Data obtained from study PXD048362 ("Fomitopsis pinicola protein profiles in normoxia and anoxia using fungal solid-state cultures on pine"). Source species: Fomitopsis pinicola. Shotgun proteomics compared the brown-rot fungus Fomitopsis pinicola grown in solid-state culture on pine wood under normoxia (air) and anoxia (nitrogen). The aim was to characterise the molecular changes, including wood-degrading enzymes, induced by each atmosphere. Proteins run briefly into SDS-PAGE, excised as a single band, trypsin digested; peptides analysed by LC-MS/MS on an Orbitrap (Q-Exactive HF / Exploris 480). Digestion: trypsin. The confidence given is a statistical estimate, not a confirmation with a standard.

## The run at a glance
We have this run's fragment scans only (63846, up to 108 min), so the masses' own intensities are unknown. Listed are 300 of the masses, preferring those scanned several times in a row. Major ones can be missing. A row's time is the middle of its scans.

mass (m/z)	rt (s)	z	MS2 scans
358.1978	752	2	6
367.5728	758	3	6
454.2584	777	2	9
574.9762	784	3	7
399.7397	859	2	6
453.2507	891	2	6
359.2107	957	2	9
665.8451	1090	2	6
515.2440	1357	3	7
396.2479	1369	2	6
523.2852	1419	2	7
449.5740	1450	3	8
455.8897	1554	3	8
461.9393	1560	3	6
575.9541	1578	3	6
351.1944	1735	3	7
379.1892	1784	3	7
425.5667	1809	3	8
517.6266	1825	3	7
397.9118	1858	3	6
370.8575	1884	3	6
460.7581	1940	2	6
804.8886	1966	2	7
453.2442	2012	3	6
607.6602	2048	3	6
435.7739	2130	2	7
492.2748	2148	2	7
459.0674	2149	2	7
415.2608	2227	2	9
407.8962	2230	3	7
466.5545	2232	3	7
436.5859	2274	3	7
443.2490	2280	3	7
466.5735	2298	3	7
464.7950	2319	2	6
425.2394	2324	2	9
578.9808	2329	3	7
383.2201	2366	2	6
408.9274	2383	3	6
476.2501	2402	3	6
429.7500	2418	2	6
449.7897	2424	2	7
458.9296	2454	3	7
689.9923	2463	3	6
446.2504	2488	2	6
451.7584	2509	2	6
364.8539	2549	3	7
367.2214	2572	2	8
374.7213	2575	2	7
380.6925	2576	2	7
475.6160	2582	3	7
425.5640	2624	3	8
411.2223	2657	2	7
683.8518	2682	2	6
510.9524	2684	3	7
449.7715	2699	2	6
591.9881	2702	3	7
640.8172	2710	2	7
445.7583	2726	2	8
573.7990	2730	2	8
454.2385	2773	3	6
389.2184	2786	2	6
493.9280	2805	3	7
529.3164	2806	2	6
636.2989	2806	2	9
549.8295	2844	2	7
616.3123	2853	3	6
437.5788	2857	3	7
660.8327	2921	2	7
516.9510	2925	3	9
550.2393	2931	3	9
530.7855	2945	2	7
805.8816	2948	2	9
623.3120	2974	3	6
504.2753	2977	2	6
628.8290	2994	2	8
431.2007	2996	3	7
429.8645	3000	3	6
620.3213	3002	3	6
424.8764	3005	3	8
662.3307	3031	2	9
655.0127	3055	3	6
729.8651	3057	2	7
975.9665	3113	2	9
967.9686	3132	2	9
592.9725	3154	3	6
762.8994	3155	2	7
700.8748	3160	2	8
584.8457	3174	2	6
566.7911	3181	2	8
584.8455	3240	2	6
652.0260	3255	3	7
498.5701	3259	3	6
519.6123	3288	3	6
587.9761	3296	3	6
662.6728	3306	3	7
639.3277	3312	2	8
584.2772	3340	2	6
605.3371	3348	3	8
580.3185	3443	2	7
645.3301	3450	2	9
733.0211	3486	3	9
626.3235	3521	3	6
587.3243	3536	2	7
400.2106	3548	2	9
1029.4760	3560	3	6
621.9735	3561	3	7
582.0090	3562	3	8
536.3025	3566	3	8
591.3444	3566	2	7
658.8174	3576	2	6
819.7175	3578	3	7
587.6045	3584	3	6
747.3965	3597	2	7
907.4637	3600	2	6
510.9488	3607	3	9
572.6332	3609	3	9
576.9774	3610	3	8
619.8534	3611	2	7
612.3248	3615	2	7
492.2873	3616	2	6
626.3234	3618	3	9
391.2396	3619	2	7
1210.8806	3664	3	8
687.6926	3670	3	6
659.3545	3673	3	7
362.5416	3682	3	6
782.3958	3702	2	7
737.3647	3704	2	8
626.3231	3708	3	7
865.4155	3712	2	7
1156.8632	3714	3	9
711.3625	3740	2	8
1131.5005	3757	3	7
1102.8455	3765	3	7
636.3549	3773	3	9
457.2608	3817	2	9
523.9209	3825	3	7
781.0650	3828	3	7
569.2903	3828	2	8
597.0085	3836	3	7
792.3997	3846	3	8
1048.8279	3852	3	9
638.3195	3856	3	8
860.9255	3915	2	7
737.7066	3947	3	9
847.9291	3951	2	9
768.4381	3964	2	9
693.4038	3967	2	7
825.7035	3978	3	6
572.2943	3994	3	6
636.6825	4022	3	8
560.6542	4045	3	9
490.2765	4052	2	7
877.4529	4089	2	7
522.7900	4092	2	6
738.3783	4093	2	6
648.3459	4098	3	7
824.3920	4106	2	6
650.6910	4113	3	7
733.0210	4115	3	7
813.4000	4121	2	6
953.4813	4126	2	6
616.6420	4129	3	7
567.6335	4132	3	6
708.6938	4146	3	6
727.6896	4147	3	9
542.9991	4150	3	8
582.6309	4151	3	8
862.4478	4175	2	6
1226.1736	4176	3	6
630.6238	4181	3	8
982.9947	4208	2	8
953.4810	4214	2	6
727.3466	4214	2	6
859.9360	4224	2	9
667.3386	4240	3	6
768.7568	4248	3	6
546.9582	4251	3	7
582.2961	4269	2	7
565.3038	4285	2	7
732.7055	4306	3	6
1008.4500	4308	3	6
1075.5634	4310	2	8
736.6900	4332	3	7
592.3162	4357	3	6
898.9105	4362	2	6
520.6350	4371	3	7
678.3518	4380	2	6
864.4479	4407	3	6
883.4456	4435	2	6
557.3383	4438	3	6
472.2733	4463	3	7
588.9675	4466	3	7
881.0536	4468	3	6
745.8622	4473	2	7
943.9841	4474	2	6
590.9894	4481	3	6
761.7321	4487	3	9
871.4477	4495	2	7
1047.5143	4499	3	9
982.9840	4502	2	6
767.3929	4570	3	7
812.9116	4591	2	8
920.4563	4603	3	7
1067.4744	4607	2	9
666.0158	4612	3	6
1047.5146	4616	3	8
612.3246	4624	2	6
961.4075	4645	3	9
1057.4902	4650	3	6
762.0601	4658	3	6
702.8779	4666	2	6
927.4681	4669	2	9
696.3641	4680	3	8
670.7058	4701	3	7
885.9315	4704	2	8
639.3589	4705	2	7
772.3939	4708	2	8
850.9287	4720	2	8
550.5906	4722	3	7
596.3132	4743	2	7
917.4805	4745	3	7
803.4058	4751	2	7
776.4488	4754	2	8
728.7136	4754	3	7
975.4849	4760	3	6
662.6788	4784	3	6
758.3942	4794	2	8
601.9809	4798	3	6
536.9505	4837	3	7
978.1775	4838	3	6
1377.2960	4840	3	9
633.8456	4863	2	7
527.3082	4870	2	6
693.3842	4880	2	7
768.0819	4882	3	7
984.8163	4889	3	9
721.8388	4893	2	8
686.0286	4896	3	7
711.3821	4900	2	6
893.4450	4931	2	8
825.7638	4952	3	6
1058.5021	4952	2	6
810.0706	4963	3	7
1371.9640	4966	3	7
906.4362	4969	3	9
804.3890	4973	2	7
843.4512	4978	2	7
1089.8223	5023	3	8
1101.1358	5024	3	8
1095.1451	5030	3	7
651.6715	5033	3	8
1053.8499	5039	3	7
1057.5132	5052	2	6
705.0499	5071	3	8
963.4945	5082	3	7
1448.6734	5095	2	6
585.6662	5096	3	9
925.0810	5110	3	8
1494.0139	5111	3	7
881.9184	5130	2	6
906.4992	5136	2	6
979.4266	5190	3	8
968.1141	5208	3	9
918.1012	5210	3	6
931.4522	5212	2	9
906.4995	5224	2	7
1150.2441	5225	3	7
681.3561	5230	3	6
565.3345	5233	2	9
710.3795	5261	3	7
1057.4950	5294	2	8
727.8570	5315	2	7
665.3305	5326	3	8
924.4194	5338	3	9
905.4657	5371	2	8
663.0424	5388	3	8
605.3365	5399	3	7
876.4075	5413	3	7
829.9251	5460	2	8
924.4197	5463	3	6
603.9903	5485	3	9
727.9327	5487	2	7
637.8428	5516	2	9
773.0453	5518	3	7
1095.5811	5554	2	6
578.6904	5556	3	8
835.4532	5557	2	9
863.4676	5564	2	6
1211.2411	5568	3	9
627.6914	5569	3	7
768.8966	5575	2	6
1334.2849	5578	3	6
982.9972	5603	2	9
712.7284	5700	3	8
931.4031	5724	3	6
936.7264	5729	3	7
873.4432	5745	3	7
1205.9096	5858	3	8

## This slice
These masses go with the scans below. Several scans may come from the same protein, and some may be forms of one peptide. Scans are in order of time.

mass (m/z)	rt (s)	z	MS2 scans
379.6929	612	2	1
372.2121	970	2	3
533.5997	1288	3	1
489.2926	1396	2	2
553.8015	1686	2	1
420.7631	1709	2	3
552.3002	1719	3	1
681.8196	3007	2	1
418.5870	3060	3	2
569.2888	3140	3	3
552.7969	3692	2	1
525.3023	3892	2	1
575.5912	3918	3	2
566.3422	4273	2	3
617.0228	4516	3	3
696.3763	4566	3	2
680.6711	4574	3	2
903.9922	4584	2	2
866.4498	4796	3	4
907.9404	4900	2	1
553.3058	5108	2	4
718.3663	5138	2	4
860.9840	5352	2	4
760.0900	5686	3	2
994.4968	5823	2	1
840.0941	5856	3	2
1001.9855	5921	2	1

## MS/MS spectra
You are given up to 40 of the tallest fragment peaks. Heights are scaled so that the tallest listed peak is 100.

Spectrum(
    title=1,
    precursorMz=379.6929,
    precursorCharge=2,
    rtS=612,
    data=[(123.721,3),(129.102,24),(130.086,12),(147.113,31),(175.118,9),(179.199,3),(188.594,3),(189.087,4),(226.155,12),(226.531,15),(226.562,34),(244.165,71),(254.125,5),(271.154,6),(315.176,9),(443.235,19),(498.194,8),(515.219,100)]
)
Fragment assignments:
m/z 129.102: y1-H2O
m/z 130.086: y1-NH3
m/z 147.113: y1
m/z 226.155: y2-H2O
m/z 244.165: y2
m/z 498.194: b6-NH3
m/z 515.219: b6
Putative peptide: ATNGGNPK
Conf.: 75%
Also possible: another sequence or form, probability 25%
Source protein: Uncharacterized protein (FOMPIDRAFT_97689, S8E459, Fomitopsis schrenkii), if the peptide is right

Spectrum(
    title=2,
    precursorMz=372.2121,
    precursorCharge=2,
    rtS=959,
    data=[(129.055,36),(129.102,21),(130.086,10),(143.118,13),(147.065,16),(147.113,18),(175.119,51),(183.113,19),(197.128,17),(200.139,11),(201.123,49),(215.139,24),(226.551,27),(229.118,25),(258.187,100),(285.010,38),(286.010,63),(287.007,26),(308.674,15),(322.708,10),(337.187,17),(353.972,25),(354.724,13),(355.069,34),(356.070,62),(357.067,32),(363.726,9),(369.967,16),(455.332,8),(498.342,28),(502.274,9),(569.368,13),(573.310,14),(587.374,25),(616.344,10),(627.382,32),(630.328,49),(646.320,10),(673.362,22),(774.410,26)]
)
Fragment assignments:
m/z 143.118: a2
m/z 175.119: y1
m/z 200.139: a3
m/z 573.310: y5
m/z 630.328: y6
Putative peptide: LGGLNNR
Conf.: 70%
Also possible: another sequence or form, probability 30%
Source protein: Dbl domain-containing protein (FOMPIDRAFT_148936, S8E7U5, Fomitopsis schrenkii), if the peptide is right

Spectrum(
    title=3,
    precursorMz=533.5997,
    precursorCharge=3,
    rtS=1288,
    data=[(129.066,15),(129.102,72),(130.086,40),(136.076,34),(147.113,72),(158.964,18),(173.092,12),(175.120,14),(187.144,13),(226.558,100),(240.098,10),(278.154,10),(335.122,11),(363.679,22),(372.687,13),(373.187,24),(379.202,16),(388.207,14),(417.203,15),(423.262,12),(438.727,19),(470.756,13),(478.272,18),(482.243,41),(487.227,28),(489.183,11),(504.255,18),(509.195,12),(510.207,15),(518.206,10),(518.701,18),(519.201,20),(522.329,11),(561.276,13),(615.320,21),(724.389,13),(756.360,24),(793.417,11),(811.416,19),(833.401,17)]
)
Fragment assignments:
m/z 129.102: y1-H2O
m/z 130.086: y1-NH3
m/z 136.076: imm. Y
m/z 147.113: y1
m/z 278.154: y2
m/z 363.679: b7-H2O++
m/z 372.687: b7++
m/z 373.187: b3
m/z 379.202: y3
m/z 478.272: y4
m/z 487.227: b5
m/z 615.320: b6
m/z 756.360: y6
Putative peptide: RTDGGKEVYDVTMK
Conf.: 99%
Also possible: none found
Source protein: Metalloprotease (FOMPIDRAFT_159018, S8FVW8, Fomitopsis schrenkii)

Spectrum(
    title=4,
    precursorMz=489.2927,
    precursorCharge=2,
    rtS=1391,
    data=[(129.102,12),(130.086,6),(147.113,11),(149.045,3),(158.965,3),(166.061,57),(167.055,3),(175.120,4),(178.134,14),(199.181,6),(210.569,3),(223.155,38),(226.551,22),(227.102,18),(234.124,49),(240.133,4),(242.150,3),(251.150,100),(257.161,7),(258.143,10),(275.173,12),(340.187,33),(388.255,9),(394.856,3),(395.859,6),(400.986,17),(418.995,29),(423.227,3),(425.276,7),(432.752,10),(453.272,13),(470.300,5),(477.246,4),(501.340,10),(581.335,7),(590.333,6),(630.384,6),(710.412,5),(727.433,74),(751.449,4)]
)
Fragment assignments:
m/z 129.102: y1-H2O
m/z 130.086: y1-NH3
m/z 147.113: y1
m/z 223.155: a2
m/z 227.102: int. PE
m/z 242.150: int. LQ
m/z 251.150: b2
m/z 257.161: y2-H2O
m/z 258.143: y2-NH3
m/z 275.173: y2
m/z 340.187: int. PEL
m/z 388.255: y3
m/z 432.752: y7++
m/z 453.272: int. PELL
m/z 477.246: b4
m/z 501.340: y4
m/z 590.333: b5
m/z 630.384: y5
m/z 710.412: y6-NH3
m/z 727.433: y6
Putative peptide: LHPELLQK
Conf.: 99%
Also possible: none found
Source protein: Fructose-bisphosphate aldolase (FOMPIDRAFT_1050906, S8FLI7, Fomitopsis schrenkii)

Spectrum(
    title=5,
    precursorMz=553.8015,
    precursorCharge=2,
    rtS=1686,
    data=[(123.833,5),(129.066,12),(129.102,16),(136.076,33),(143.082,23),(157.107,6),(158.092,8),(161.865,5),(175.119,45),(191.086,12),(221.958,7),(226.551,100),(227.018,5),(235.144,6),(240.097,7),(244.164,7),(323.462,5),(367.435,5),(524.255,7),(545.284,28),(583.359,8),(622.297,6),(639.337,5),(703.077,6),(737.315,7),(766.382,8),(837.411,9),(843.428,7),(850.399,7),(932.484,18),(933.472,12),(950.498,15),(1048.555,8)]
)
Fragment assignments:
m/z 136.076: imm. Y
m/z 157.107: y1-H2O
m/z 158.092: y1-NH3
m/z 175.119: y1
m/z 524.255: y4
m/z 545.284: precursor-NH3++
m/z 583.359: b5
m/z 766.382: y6
m/z 837.411: y7
m/z 932.484: b8
m/z 933.472: y8-NH3
m/z 950.498: y8
Putative peptide: RLALEAYDR
Conf.: 99%
Also possible: none found
Source protein: Metalloprotease (FOMPIDRAFT_159018, S8FVW8, Fomitopsis schrenkii)

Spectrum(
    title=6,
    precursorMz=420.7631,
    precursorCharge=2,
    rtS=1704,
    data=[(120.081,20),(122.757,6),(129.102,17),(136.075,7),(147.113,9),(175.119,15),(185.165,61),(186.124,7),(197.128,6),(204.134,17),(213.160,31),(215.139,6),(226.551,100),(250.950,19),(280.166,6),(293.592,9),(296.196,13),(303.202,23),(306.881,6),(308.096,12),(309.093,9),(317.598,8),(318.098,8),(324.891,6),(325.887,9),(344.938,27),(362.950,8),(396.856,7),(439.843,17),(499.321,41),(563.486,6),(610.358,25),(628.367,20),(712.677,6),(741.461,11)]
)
Fragment assignments:
m/z 129.102: y1-H2O
m/z 147.113: y1
m/z 185.165: a2
m/z 186.124: y2-H2O
m/z 204.134: y2
m/z 213.160: b2
m/z 296.196: int. PVV
m/z 303.202: y3
m/z 499.321: y5
m/z 610.358: y6-H2O
m/z 628.367: y6
m/z 741.461: y7
Putative peptide: VLEPVVGK
Conf.: 99%
Also possible: none found
Source protein: Dbl domain-containing protein (FOMPIDRAFT_148936, S8E7U5, Fomitopsis schrenkii)

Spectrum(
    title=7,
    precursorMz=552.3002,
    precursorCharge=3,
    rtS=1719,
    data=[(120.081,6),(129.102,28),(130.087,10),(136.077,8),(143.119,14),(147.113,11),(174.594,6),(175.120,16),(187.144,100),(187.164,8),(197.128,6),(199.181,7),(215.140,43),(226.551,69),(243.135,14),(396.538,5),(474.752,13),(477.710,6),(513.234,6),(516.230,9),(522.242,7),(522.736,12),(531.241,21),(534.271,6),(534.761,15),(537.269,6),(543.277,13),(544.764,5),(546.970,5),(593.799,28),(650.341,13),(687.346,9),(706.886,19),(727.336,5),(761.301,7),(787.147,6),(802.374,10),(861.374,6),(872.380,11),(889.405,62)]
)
Fragment assignments:
m/z 175.120: y1
m/z 215.140: a2
m/z 243.135: b2
m/z 474.752: y8++
m/z 534.271: y9-H2O++
m/z 534.761: y9-NH3++
m/z 543.277: y9++
m/z 593.799: y10++
m/z 650.341: y11++
m/z 706.886: y12++
Putative peptide: ELLITHSISTNDRR
Conf.: 90%
Also possible: none found
Source protein: Dbl domain-containing protein (FOMPIDRAFT_148936, S8E7U5, Fomitopsis schrenkii)

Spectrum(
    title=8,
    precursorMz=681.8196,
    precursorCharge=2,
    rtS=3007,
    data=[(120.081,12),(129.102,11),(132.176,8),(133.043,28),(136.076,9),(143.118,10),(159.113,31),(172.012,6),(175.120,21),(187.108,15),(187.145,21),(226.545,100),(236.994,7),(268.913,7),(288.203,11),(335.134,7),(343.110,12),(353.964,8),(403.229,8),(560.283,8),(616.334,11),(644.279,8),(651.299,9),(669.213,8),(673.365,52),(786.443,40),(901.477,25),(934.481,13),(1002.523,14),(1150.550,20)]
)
Fragment assignments:
m/z 133.043: imm. C(cam)
m/z 288.203: y2
m/z 343.110: b3-H2O
m/z 403.229: y3
m/z 616.334: y5
m/z 673.365: y6
m/z 786.443: y7
m/z 901.477: y8
m/z 1002.523: y9
Putative peptide: EAC[Carbamidomethyl]TDLGNVDRL
Conf.: 99%
Also possible: none found
Source protein: Fructose-bisphosphate aldolase (FOMPIDRAFT_1050906, S8FLI7, Fomitopsis schrenkii)

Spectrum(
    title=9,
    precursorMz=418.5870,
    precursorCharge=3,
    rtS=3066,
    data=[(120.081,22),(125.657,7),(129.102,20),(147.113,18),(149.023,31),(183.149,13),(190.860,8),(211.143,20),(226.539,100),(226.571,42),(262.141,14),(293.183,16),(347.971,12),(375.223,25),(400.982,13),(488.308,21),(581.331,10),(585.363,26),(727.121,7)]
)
Fragment assignments:
m/z 129.102: y1-H2O
m/z 147.113: y1
m/z 262.141: y2
m/z 293.183: y5++
m/z 375.223: y3
m/z 488.308: y4
m/z 581.331: b5-NH3
m/z 585.363: y5
Putative peptide: KLEINAPLLDK
Conf.: 99%
Also possible: none found
Source protein: Metalloprotease (FOMPIDRAFT_159018, S8FVW8, Fomitopsis schrenkii)

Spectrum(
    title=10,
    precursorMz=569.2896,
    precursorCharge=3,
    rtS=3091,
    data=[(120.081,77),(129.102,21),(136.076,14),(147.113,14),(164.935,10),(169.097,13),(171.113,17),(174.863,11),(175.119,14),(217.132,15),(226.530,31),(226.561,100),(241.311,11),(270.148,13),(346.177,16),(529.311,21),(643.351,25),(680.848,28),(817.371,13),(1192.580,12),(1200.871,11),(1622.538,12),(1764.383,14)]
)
Fragment assignments:
m/z 120.081: imm. F
m/z 169.097: int. PA
m/z 171.113: a2
m/z 175.119: y1
m/z 346.177: b3
m/z 529.311: y4
m/z 643.351: y5
m/z 680.848: y12++
m/z 817.371: b8
m/z 1192.580: y10
Putative peptide: TPFPATSDFVNPEKR
Conf.: 90%
Also possible: none found
Source protein: Uncharacterized protein (FOMPIDRAFT_97689, S8E459, Fomitopsis schrenkii)

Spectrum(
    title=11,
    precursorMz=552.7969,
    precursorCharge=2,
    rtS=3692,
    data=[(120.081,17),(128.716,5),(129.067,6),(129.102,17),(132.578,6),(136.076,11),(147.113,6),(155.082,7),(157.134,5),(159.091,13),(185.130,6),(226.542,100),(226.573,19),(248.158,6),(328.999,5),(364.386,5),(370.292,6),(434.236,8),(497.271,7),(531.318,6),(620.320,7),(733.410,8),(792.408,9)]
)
Fragment assignments:
m/z 129.102: y1-H2O
m/z 147.113: y1
m/z 159.091: imm. W
m/z 248.158: y2
m/z 434.236: y3
m/z 792.408: y7
Putative peptide: QALGGMLWTK
Conf.: 90%
Also possible: none found
Source protein: Uncharacterized protein (FOMPIDRAFT_97689, S8E459, Fomitopsis schrenkii)

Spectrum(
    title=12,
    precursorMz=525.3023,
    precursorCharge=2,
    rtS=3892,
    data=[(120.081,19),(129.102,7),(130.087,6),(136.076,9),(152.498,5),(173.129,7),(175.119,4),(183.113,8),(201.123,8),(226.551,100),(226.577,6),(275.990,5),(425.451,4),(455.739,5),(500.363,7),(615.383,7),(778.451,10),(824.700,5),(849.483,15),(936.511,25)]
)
Fragment assignments:
m/z 136.076: imm. Y
m/z 173.129: a2
m/z 175.119: y1
m/z 183.113: b2-H2O
m/z 201.123: b2
m/z 500.363: y4
m/z 615.383: y5
m/z 778.451: y6
m/z 849.483: y7
m/z 936.511: y8
Putative peptide: ISAYDVILR
Conf.: 99%
Also possible: none found
Source protein: Phosphoribosylaminoimidazole-succinocarboxamide synthase (FOMPIDRAFT_97987, S8E7J6, Fomitopsis schrenkii)

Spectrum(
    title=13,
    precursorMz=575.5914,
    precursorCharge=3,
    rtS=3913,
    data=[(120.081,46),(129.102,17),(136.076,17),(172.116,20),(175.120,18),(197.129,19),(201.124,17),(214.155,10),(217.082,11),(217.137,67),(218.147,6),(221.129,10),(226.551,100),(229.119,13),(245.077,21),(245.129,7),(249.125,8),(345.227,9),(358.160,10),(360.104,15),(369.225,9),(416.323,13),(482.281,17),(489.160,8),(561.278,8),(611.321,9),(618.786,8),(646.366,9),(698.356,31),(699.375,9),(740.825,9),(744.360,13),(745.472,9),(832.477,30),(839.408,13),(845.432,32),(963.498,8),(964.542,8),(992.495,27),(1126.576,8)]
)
Fragment assignments:
m/z 120.081: imm. F
m/z 175.120: y1
m/z 217.137: a2
m/z 245.129: b2
m/z 345.227: y3
m/z 358.160: int. LDE
m/z 360.104: int. DED
m/z 482.281: y4
m/z 561.278: y9++
m/z 611.321: y5
m/z 618.786: y10++
m/z 698.356: y6
m/z 740.825: y12++
m/z 845.432: y7
m/z 992.495: y8
Putative peptide: MLDEDEFFSEHGIR
Conf.: 99%
Also possible: none found
Source protein: Uncharacterized protein (FOMPIDRAFT_97689, S8E459, Fomitopsis schrenkii)

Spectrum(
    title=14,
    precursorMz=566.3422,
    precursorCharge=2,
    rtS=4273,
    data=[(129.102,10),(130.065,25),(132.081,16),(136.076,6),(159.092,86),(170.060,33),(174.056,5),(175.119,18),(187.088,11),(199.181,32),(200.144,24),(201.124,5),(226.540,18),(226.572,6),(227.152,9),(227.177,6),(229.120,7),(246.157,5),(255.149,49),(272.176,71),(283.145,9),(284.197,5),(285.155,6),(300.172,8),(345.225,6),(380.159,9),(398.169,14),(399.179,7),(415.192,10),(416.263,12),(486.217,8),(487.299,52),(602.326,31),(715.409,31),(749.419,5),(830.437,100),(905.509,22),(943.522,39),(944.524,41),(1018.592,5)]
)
Fragment assignments:
m/z 129.102: y1-H2O
m/z 199.181: a2
m/z 227.177: b2
m/z 284.197: b3
m/z 749.419: y6
m/z 905.509: y8
m/z 1018.592: y9
Putative peptide: LLGVQFVEVK
Conf.: 90%
Also possible: none found
Source protein: Metalloprotease (FOMPIDRAFT_159018, S8FVW8, Fomitopsis schrenkii)
Probable second peptide in the scan: WLDLDAAVAR [z=2] - y1 175.119, y2 246.157, b2 300.172, y3 345.225, y4 416.263, y5 487.299, y6 602.326, y7 715.409, y8 830.437, y9 943.522

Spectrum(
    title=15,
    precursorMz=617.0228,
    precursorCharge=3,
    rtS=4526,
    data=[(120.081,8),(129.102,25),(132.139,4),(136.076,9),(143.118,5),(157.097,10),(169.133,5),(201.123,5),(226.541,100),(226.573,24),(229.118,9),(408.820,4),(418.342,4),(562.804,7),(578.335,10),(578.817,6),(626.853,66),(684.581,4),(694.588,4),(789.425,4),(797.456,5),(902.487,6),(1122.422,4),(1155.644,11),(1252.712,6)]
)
Fragment assignments:
m/z 129.102: a2
m/z 157.097: b2
m/z 578.335: y11++
m/z 626.853: y12++
m/z 789.425: y7
m/z 1155.644: y11
m/z 1252.712: y12
Putative peptide: GVLDIVPPGVLTGDNVRK
Conf.: 60%
Also possible: another sequence or form, probability 40%
Source protein: Fructose-bisphosphate aldolase (FOMPIDRAFT_1050906, S8FLI7, Fomitopsis schrenkii), if the peptide is right

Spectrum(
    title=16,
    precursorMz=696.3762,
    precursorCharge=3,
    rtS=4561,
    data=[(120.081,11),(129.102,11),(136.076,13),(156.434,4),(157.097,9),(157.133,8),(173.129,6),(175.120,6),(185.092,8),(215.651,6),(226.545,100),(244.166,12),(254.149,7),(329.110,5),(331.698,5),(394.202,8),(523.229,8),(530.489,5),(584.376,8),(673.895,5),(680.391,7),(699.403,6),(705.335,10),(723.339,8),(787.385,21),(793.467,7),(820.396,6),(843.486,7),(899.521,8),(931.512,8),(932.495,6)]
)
Fragment assignments:
m/z 129.102: y1-H2O
m/z 244.166: y2
m/z 523.229: b5
m/z 584.376: y6
m/z 673.895: y14-H2O++
m/z 699.403: y7
m/z 705.335: b7-H2O
m/z 723.339: b7
m/z 820.396: b8
m/z 899.521: y9
Putative peptide: EAHNALSPPSAISLDGLGLPK
Conf.: 90%
Also possible: none found
Source protein: Ubiquitin carboxyl-terminal hydrolase (FOMPIDRAFT_1038210, S8DYQ9, Fomitopsis schrenkii)

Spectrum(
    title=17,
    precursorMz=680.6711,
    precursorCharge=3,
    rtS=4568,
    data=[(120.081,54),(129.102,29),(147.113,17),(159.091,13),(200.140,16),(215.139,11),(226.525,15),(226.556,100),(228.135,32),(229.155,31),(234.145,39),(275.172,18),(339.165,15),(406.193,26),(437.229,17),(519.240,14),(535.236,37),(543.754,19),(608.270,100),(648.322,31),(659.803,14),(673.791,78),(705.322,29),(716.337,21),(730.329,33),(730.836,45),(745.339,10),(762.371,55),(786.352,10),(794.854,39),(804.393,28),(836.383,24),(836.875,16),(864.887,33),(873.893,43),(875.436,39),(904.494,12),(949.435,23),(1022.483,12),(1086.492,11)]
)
Fragment assignments:
m/z 120.081: imm. F
m/z 129.102: y1-H2O
m/z 147.113: y1
m/z 159.091: imm. W
m/z 200.140: y2-H2O
m/z 275.172: y3
m/z 437.229: b3
m/z 519.240: y5
m/z 705.322: y6
m/z 745.339: y13-NH3++
m/z 804.393: y7
m/z 875.436: y8
m/z 1022.483: y9
Putative peptide: LWHPEVQQFAVWEDGAK
Conf.: 99%
Also possible: none found
Source protein: Metalloprotease (FOMPIDRAFT_159018, S8FVW8, Fomitopsis schrenkii)

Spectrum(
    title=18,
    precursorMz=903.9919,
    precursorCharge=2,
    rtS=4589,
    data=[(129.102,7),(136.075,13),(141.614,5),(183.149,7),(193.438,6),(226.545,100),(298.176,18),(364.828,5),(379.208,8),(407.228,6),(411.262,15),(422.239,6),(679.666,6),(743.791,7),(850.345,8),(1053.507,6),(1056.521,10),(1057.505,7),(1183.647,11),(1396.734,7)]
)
Fragment assignments:
m/z 129.102: y1-H2O
m/z 136.075: imm. Y
m/z 298.176: b3
m/z 411.262: b4
m/z 422.239: y4
m/z 1056.521: y11
m/z 1396.734: y14
Putative peptide: SPIIIQVSQGGAAYFAGK
Conf.: 60%
Also possible: another sequence or form, probability 40%
Source protein: Fructose-bisphosphate aldolase (FOMPIDRAFT_1050906, S8FLI7, Fomitopsis schrenkii), if the peptide is right

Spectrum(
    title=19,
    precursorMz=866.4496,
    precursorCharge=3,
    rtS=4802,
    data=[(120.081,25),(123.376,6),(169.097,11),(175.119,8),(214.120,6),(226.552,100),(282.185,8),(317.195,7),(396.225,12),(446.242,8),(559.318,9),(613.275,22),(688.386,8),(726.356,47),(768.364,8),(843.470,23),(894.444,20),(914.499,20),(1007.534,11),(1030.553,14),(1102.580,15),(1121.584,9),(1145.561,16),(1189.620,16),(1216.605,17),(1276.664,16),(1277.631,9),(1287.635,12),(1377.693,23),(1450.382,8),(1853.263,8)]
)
Fragment assignments:
m/z 120.081: imm. F
m/z 169.097: int. PA
m/z 175.119: y1
m/z 214.120: int. NV
m/z 317.195: y3
m/z 396.225: int. PAIN
m/z 446.242: y4
m/z 559.318: y5
m/z 613.275: b5
m/z 726.356: b6
m/z 843.470: y8
m/z 894.444: b8
m/z 914.499: y9
m/z 1007.534: b9
m/z 1102.580: y11
m/z 1121.584: b10
m/z 1189.620: y12
m/z 1276.664: y13
m/z 1377.693: y14
Putative peptide: EHQFAIPAINVTSSSTANAVLEAAR
Conf.: 98%
Also possible: none found
Source protein: Fructose-bisphosphate aldolase (FOMPIDRAFT_1050906, S8FLI7, Fomitopsis schrenkii)

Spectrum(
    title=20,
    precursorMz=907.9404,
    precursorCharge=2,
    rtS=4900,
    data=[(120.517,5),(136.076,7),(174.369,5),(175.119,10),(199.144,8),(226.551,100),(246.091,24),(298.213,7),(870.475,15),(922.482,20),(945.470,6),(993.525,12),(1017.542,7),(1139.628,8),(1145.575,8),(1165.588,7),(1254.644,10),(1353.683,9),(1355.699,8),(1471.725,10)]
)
Fragment assignments:
m/z 136.076: imm. Y
m/z 175.119: y1
m/z 246.091: b2
m/z 1139.628: y10
m/z 1254.644: y11
m/z 1355.699: y12
Putative peptide: MNVDTDTQFAYLAGIR
Conf.: 90%
Also possible: none found
Source protein: Fructose-bisphosphate aldolase (FOMPIDRAFT_1050906, S8FLI7, Fomitopsis schrenkii)

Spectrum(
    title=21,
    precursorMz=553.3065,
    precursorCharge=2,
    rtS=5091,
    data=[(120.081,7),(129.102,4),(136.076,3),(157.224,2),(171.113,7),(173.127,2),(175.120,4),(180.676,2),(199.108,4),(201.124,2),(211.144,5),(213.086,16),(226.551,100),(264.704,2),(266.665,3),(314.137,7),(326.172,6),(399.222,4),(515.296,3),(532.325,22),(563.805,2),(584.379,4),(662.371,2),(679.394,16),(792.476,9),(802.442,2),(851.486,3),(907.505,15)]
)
Fragment assignments:
m/z 120.081: imm. F
m/z 171.113: a2
m/z 175.120: y1
m/z 199.108: b2
m/z 266.665: y4++
m/z 314.137: b3
m/z 326.172: int. PDI
m/z 515.296: y4-NH3
m/z 532.325: y4
m/z 662.371: y5-NH3
m/z 679.394: y5
m/z 792.476: y6
m/z 907.505: y7
Putative peptide: TPDIFPIFR
Conf.: 99%
Also possible: none found
Source protein: Metalloprotease (FOMPIDRAFT_159018, S8FVW8, Fomitopsis schrenkii)

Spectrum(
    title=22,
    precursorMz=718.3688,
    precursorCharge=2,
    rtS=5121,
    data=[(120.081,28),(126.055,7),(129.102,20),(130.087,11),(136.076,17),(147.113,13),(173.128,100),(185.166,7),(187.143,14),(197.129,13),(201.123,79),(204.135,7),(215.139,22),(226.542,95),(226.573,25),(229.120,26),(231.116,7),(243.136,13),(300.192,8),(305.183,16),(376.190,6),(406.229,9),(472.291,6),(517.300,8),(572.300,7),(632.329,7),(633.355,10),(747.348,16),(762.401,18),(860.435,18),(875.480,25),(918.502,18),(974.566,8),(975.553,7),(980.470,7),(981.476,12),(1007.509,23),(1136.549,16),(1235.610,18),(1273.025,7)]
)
Fragment assignments:
m/z 120.081: imm. F
m/z 129.102: y1-H2O
m/z 130.087: y1-NH3
m/z 147.113: y1
m/z 173.128: a2
m/z 201.123: b2
m/z 215.139: int. LE-CO
m/z 229.120: int. VE
m/z 243.136: int. LE
m/z 300.192: b3
m/z 376.190: int. VEF
m/z 517.300: y4
m/z 632.329: y5
m/z 747.348: y6
m/z 860.435: y7
m/z 1007.509: y8
m/z 1136.549: y9
m/z 1235.610: y10
Putative peptide: TVVEFLDDLEQK
Conf.: 99%
Also possible: none found
Source protein: Metalloprotease (FOMPIDRAFT_159018, S8FVW8, Fomitopsis schrenkii)

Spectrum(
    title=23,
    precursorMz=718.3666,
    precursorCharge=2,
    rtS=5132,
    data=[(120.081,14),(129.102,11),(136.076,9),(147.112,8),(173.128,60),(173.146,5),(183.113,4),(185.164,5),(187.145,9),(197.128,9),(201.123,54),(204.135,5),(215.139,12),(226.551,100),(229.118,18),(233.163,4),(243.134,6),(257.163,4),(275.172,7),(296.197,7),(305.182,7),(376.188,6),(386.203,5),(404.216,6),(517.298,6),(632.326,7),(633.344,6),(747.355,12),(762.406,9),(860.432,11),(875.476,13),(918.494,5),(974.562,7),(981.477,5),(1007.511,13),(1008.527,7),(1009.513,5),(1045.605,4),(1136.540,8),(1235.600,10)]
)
Same precursor as scan 22 and at about the same time. The peaks in common include scan 22's y1, y4, y5, y6, y7, y8, y9 and y10.
Fragment assignments:
m/z 120.081: imm. F
m/z 129.102: y1-H2O
m/z 147.112: y1
m/z 173.128: a2
m/z 183.113: b2-H2O
m/z 201.123: b2
m/z 215.139: int. LE-CO
m/z 229.118: int. VE
m/z 243.134: int. LE
m/z 257.163: y2-H2O
m/z 275.172: y2
m/z 376.188: int. VEF
m/z 386.203: y3-H2O
m/z 404.216: y3
m/z 517.298: y4
m/z 632.326: y5
m/z 747.355: y6
m/z 860.432: y7
m/z 1007.511: y8
m/z 1136.540: y9
m/z 1235.600: y10
Putative peptide: TVVEFLDDLEQK
Conf.: 99%
Also possible: none found
Source protein: Metalloprotease (FOMPIDRAFT_159018, S8FVW8, Fomitopsis schrenkii)

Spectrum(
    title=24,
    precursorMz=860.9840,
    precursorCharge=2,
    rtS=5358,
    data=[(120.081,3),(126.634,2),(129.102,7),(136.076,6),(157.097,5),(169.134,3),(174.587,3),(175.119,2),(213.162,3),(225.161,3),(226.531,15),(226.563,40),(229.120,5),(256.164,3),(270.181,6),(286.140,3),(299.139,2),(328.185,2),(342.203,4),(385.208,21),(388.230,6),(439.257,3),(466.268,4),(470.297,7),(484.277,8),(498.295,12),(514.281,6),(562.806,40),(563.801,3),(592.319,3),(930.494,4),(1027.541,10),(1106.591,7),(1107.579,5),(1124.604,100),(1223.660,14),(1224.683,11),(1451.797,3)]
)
Fragment assignments:
m/z 129.102: a2
m/z 157.097: b2
m/z 175.119: y1
m/z 229.120: int. LD
m/z 270.181: b3
m/z 328.185: int. VLD
m/z 342.203: int. LDI
m/z 385.208: b4
m/z 388.230: y3
m/z 470.297: a5
m/z 498.295: b5
m/z 514.281: y10++
m/z 562.806: y11++
m/z 930.494: y9
m/z 1027.541: y10
m/z 1106.591: y11-H2O
m/z 1107.579: y11-NH3
m/z 1124.604: y11
m/z 1223.660: y12
m/z 1451.797: y14
Putative peptide: GVLDIVPPGVLTGDNVR
Conf.: 99%
Also possible: none found
Source protein: Fructose-bisphosphate aldolase (FOMPIDRAFT_1050906, S8FLI7, Fomitopsis schrenkii)

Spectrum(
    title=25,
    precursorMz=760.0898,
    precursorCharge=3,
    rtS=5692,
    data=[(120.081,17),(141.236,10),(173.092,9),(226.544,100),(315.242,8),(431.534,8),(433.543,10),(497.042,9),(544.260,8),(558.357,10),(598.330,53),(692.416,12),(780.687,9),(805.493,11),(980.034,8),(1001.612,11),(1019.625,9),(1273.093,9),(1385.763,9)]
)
Fragment assignments:
m/z 120.081: imm. F
m/z 598.330: y5
m/z 692.416: b6
m/z 805.493: b7
m/z 980.034: b18-NH3++
m/z 1001.612: b9-H2O
m/z 1019.625: b9
Putative peptide: RPIPLDLLTLANFTDPPTQR
Conf.: 60%
Also possible: another sequence or form, probability 40%
Source protein: Dbl domain-containing protein (FOMPIDRAFT_148936, S8E7U5, Fomitopsis schrenkii), if the peptide is right

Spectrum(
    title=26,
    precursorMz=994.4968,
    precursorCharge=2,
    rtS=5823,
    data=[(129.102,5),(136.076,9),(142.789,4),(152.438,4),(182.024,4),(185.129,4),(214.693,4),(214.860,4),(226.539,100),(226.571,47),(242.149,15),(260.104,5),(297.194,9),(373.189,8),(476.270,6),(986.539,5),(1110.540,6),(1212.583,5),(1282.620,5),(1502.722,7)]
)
Fragment assignments:
m/z 129.102: y1-H2O
m/z 136.076: imm. Y
m/z 185.129: b2
m/z 242.149: b3
m/z 260.104: int. AGM
m/z 373.189: b4
m/z 476.270: y4
m/z 1110.540: y9
m/z 1282.620: y11
m/z 1502.722: y13
Putative peptide: IAGMLGYATWADYVTEVK
Conf.: 90%
Also possible: none found
Source protein: Metalloprotease (FOMPIDRAFT_159018, S8FVW8, Fomitopsis schrenkii)

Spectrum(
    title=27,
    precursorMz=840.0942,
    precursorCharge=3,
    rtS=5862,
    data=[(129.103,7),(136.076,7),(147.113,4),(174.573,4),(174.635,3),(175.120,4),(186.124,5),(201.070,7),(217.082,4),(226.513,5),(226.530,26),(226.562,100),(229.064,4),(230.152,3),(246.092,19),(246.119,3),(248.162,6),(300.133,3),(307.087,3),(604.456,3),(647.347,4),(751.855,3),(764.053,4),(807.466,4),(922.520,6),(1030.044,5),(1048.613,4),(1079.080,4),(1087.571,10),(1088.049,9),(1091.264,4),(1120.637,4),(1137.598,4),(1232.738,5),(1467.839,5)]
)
Fragment assignments:
m/z 129.103: y1-H2O
m/z 136.076: imm. Y
m/z 147.113: y1
m/z 229.064: b2-NH3
m/z 230.152: y2-H2O
m/z 246.092: b2
m/z 248.162: y2
m/z 807.466: y14++
m/z 1030.044: y18++
m/z 1048.613: y9
m/z 1087.571: y19++
m/z 1232.738: y11
Putative peptide: MNVDTDTQFAYLAGIRDFVLTK
Conf.: 90%
Also possible: none found
Source protein: Fructose-bisphosphate aldolase (FOMPIDRAFT_1050906, S8FLI7, Fomitopsis schrenkii)

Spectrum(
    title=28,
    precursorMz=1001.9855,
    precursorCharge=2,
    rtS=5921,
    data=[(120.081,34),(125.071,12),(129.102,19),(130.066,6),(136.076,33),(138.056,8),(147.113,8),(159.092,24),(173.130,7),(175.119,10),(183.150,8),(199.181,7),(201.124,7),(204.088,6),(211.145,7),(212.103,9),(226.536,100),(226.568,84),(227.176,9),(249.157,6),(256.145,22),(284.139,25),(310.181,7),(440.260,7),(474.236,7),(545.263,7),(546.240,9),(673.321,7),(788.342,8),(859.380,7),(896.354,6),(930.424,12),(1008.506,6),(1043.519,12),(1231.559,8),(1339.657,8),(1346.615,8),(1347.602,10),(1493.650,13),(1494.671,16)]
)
Fragment assignments:
m/z 120.081: imm. F
m/z 129.102: y1-H2O
m/z 136.076: imm. Y
m/z 147.113: y1
m/z 159.092: imm. W
m/z 199.181: a2
m/z 227.176: b2
m/z 310.181: y2
m/z 546.240: int. PWFD
m/z 673.321: y5
m/z 788.342: y6
m/z 859.380: y7
m/z 930.424: y8
m/z 1043.519: y9
m/z 1231.559: y11
m/z 1346.615: y12
m/z 1493.650: y13
Putative peptide: LLPWFDGMLAADEAYYK
Conf.: 99%
Also possible: none found
Source protein: Fructose-bisphosphate aldolase (FOMPIDRAFT_1050906, S8FLI7, Fomitopsis schrenkii)

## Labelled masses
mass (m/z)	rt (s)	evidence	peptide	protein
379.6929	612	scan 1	ATNGGNPK (uncertain)	Uncharacterized protein (S8E459), if the peptide is right
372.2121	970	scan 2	LGGLNNR (uncertain)	Dbl domain-containing protein (S8E7U5), if the peptide is right
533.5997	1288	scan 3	RTDGGKEVYDVTMK	Metalloprotease (S8FVW8)
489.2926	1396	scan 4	LHPELLQK	Fructose-bisphosphate aldolase (S8FLI7)
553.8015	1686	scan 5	RLALEAYDR	Metalloprotease (S8FVW8)
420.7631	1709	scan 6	VLEPVVGK	Dbl domain-containing protein (S8E7U5)
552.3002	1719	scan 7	ELLITHSISTNDRR	Dbl domain-containing protein (S8E7U5)
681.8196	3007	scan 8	EAC[Carbamidomethyl]TDLGNVDRL	Fructose-bisphosphate aldolase (S8FLI7)
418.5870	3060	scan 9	KLEINAPLLDK	Metalloprotease (S8FVW8)
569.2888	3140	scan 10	TPFPATSDFVNPEKR	Uncharacterized protein (S8E459)
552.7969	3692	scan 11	QALGGMLWTK	Uncharacterized protein (S8E459)
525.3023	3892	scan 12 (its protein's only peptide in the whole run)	ISAYDVILR	Phosphoribosylaminoimidazole-succinocarboxamide synthase (S8E7J6) (rests on one peptide)
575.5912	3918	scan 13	MLDEDEFFSEHGIR	Uncharacterized protein (S8E459)
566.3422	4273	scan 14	LLGVQFVEVK	Metalloprotease (S8FVW8)
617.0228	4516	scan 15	GVLDIVPPGVLTGDNVRK (uncertain)	Fructose-bisphosphate aldolase (S8FLI7), if the peptide is right
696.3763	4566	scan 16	EAHNALSPPSAISLDGLGLPK	Ubiquitin carboxyl-terminal hydrolase (S8DYQ9)
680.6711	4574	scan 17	LWHPEVQQFAVWEDGAK	Metalloprotease (S8FVW8)
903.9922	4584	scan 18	SPIIIQVSQGGAAYFAGK (uncertain)	Fructose-bisphosphate aldolase (S8FLI7), if the peptide is right
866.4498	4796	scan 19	EHQFAIPAINVTSSSTANAVLEAAR	Fructose-bisphosphate aldolase (S8FLI7)
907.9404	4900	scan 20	MNVDTDTQFAYLAGIR	Fructose-bisphosphate aldolase (S8FLI7)
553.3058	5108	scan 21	TPDIFPIFR	Metalloprotease (S8FVW8)
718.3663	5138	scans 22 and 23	TVVEFLDDLEQK	Metalloprotease (S8FVW8)
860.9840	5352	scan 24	GVLDIVPPGVLTGDNVR	Fructose-bisphosphate aldolase (S8FLI7)
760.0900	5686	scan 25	RPIPLDLLTLANFTDPPTQR (uncertain)	Dbl domain-containing protein (S8E7U5), if the peptide is right
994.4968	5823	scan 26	IAGMLGYATWADYVTEVK	Metalloprotease (S8FVW8)
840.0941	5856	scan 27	MNVDTDTQFAYLAGIRDFVLTK	Fructose-bisphosphate aldolase (S8FLI7)
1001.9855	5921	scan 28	LLPWFDGMLAADEAYYK	Fructose-bisphosphate aldolase (S8FLI7)

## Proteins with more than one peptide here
- Scans 3, 5, 9, 14, 17, 21, 22, 23 and 26: 8 peptides of Metalloprotease (FOMPIDRAFT_159018, S8FVW8, Fomitopsis schrenkii). These scans cover residues 289-311, 320-339, 347-364, 371-382, 457-466 and 470-486 of its 767 residues.
- Scans 4, 8, 19, 20, 24, 27 and 28: 7 peptides of Fructose-bisphosphate aldolase (FOMPIDRAFT_1050906, S8FLI7, Fomitopsis schrenkii). These scans cover residues 2-18, 26-50, 114-130, 235-242, 283-304 and 345-356 of its 356 residues. Scans 15 and 18 may belong here too.
- Scans 6 and 7: 2 peptides of Dbl domain-containing protein (FOMPIDRAFT_148936, S8E7U5, Fomitopsis schrenkii). These scans cover residues 150-163 and 1049-1056 of its 1323 residues. Scans 2 and 25 may belong here too.
- Scans 10, 11 and 13: 3 peptides of Uncharacterized protein (FOMPIDRAFT_97689, S8E459, Fomitopsis schrenkii). These scans cover residues 434-448, 524-533 and 870-883 of its 1097 residues. Scan 1 may belong here too.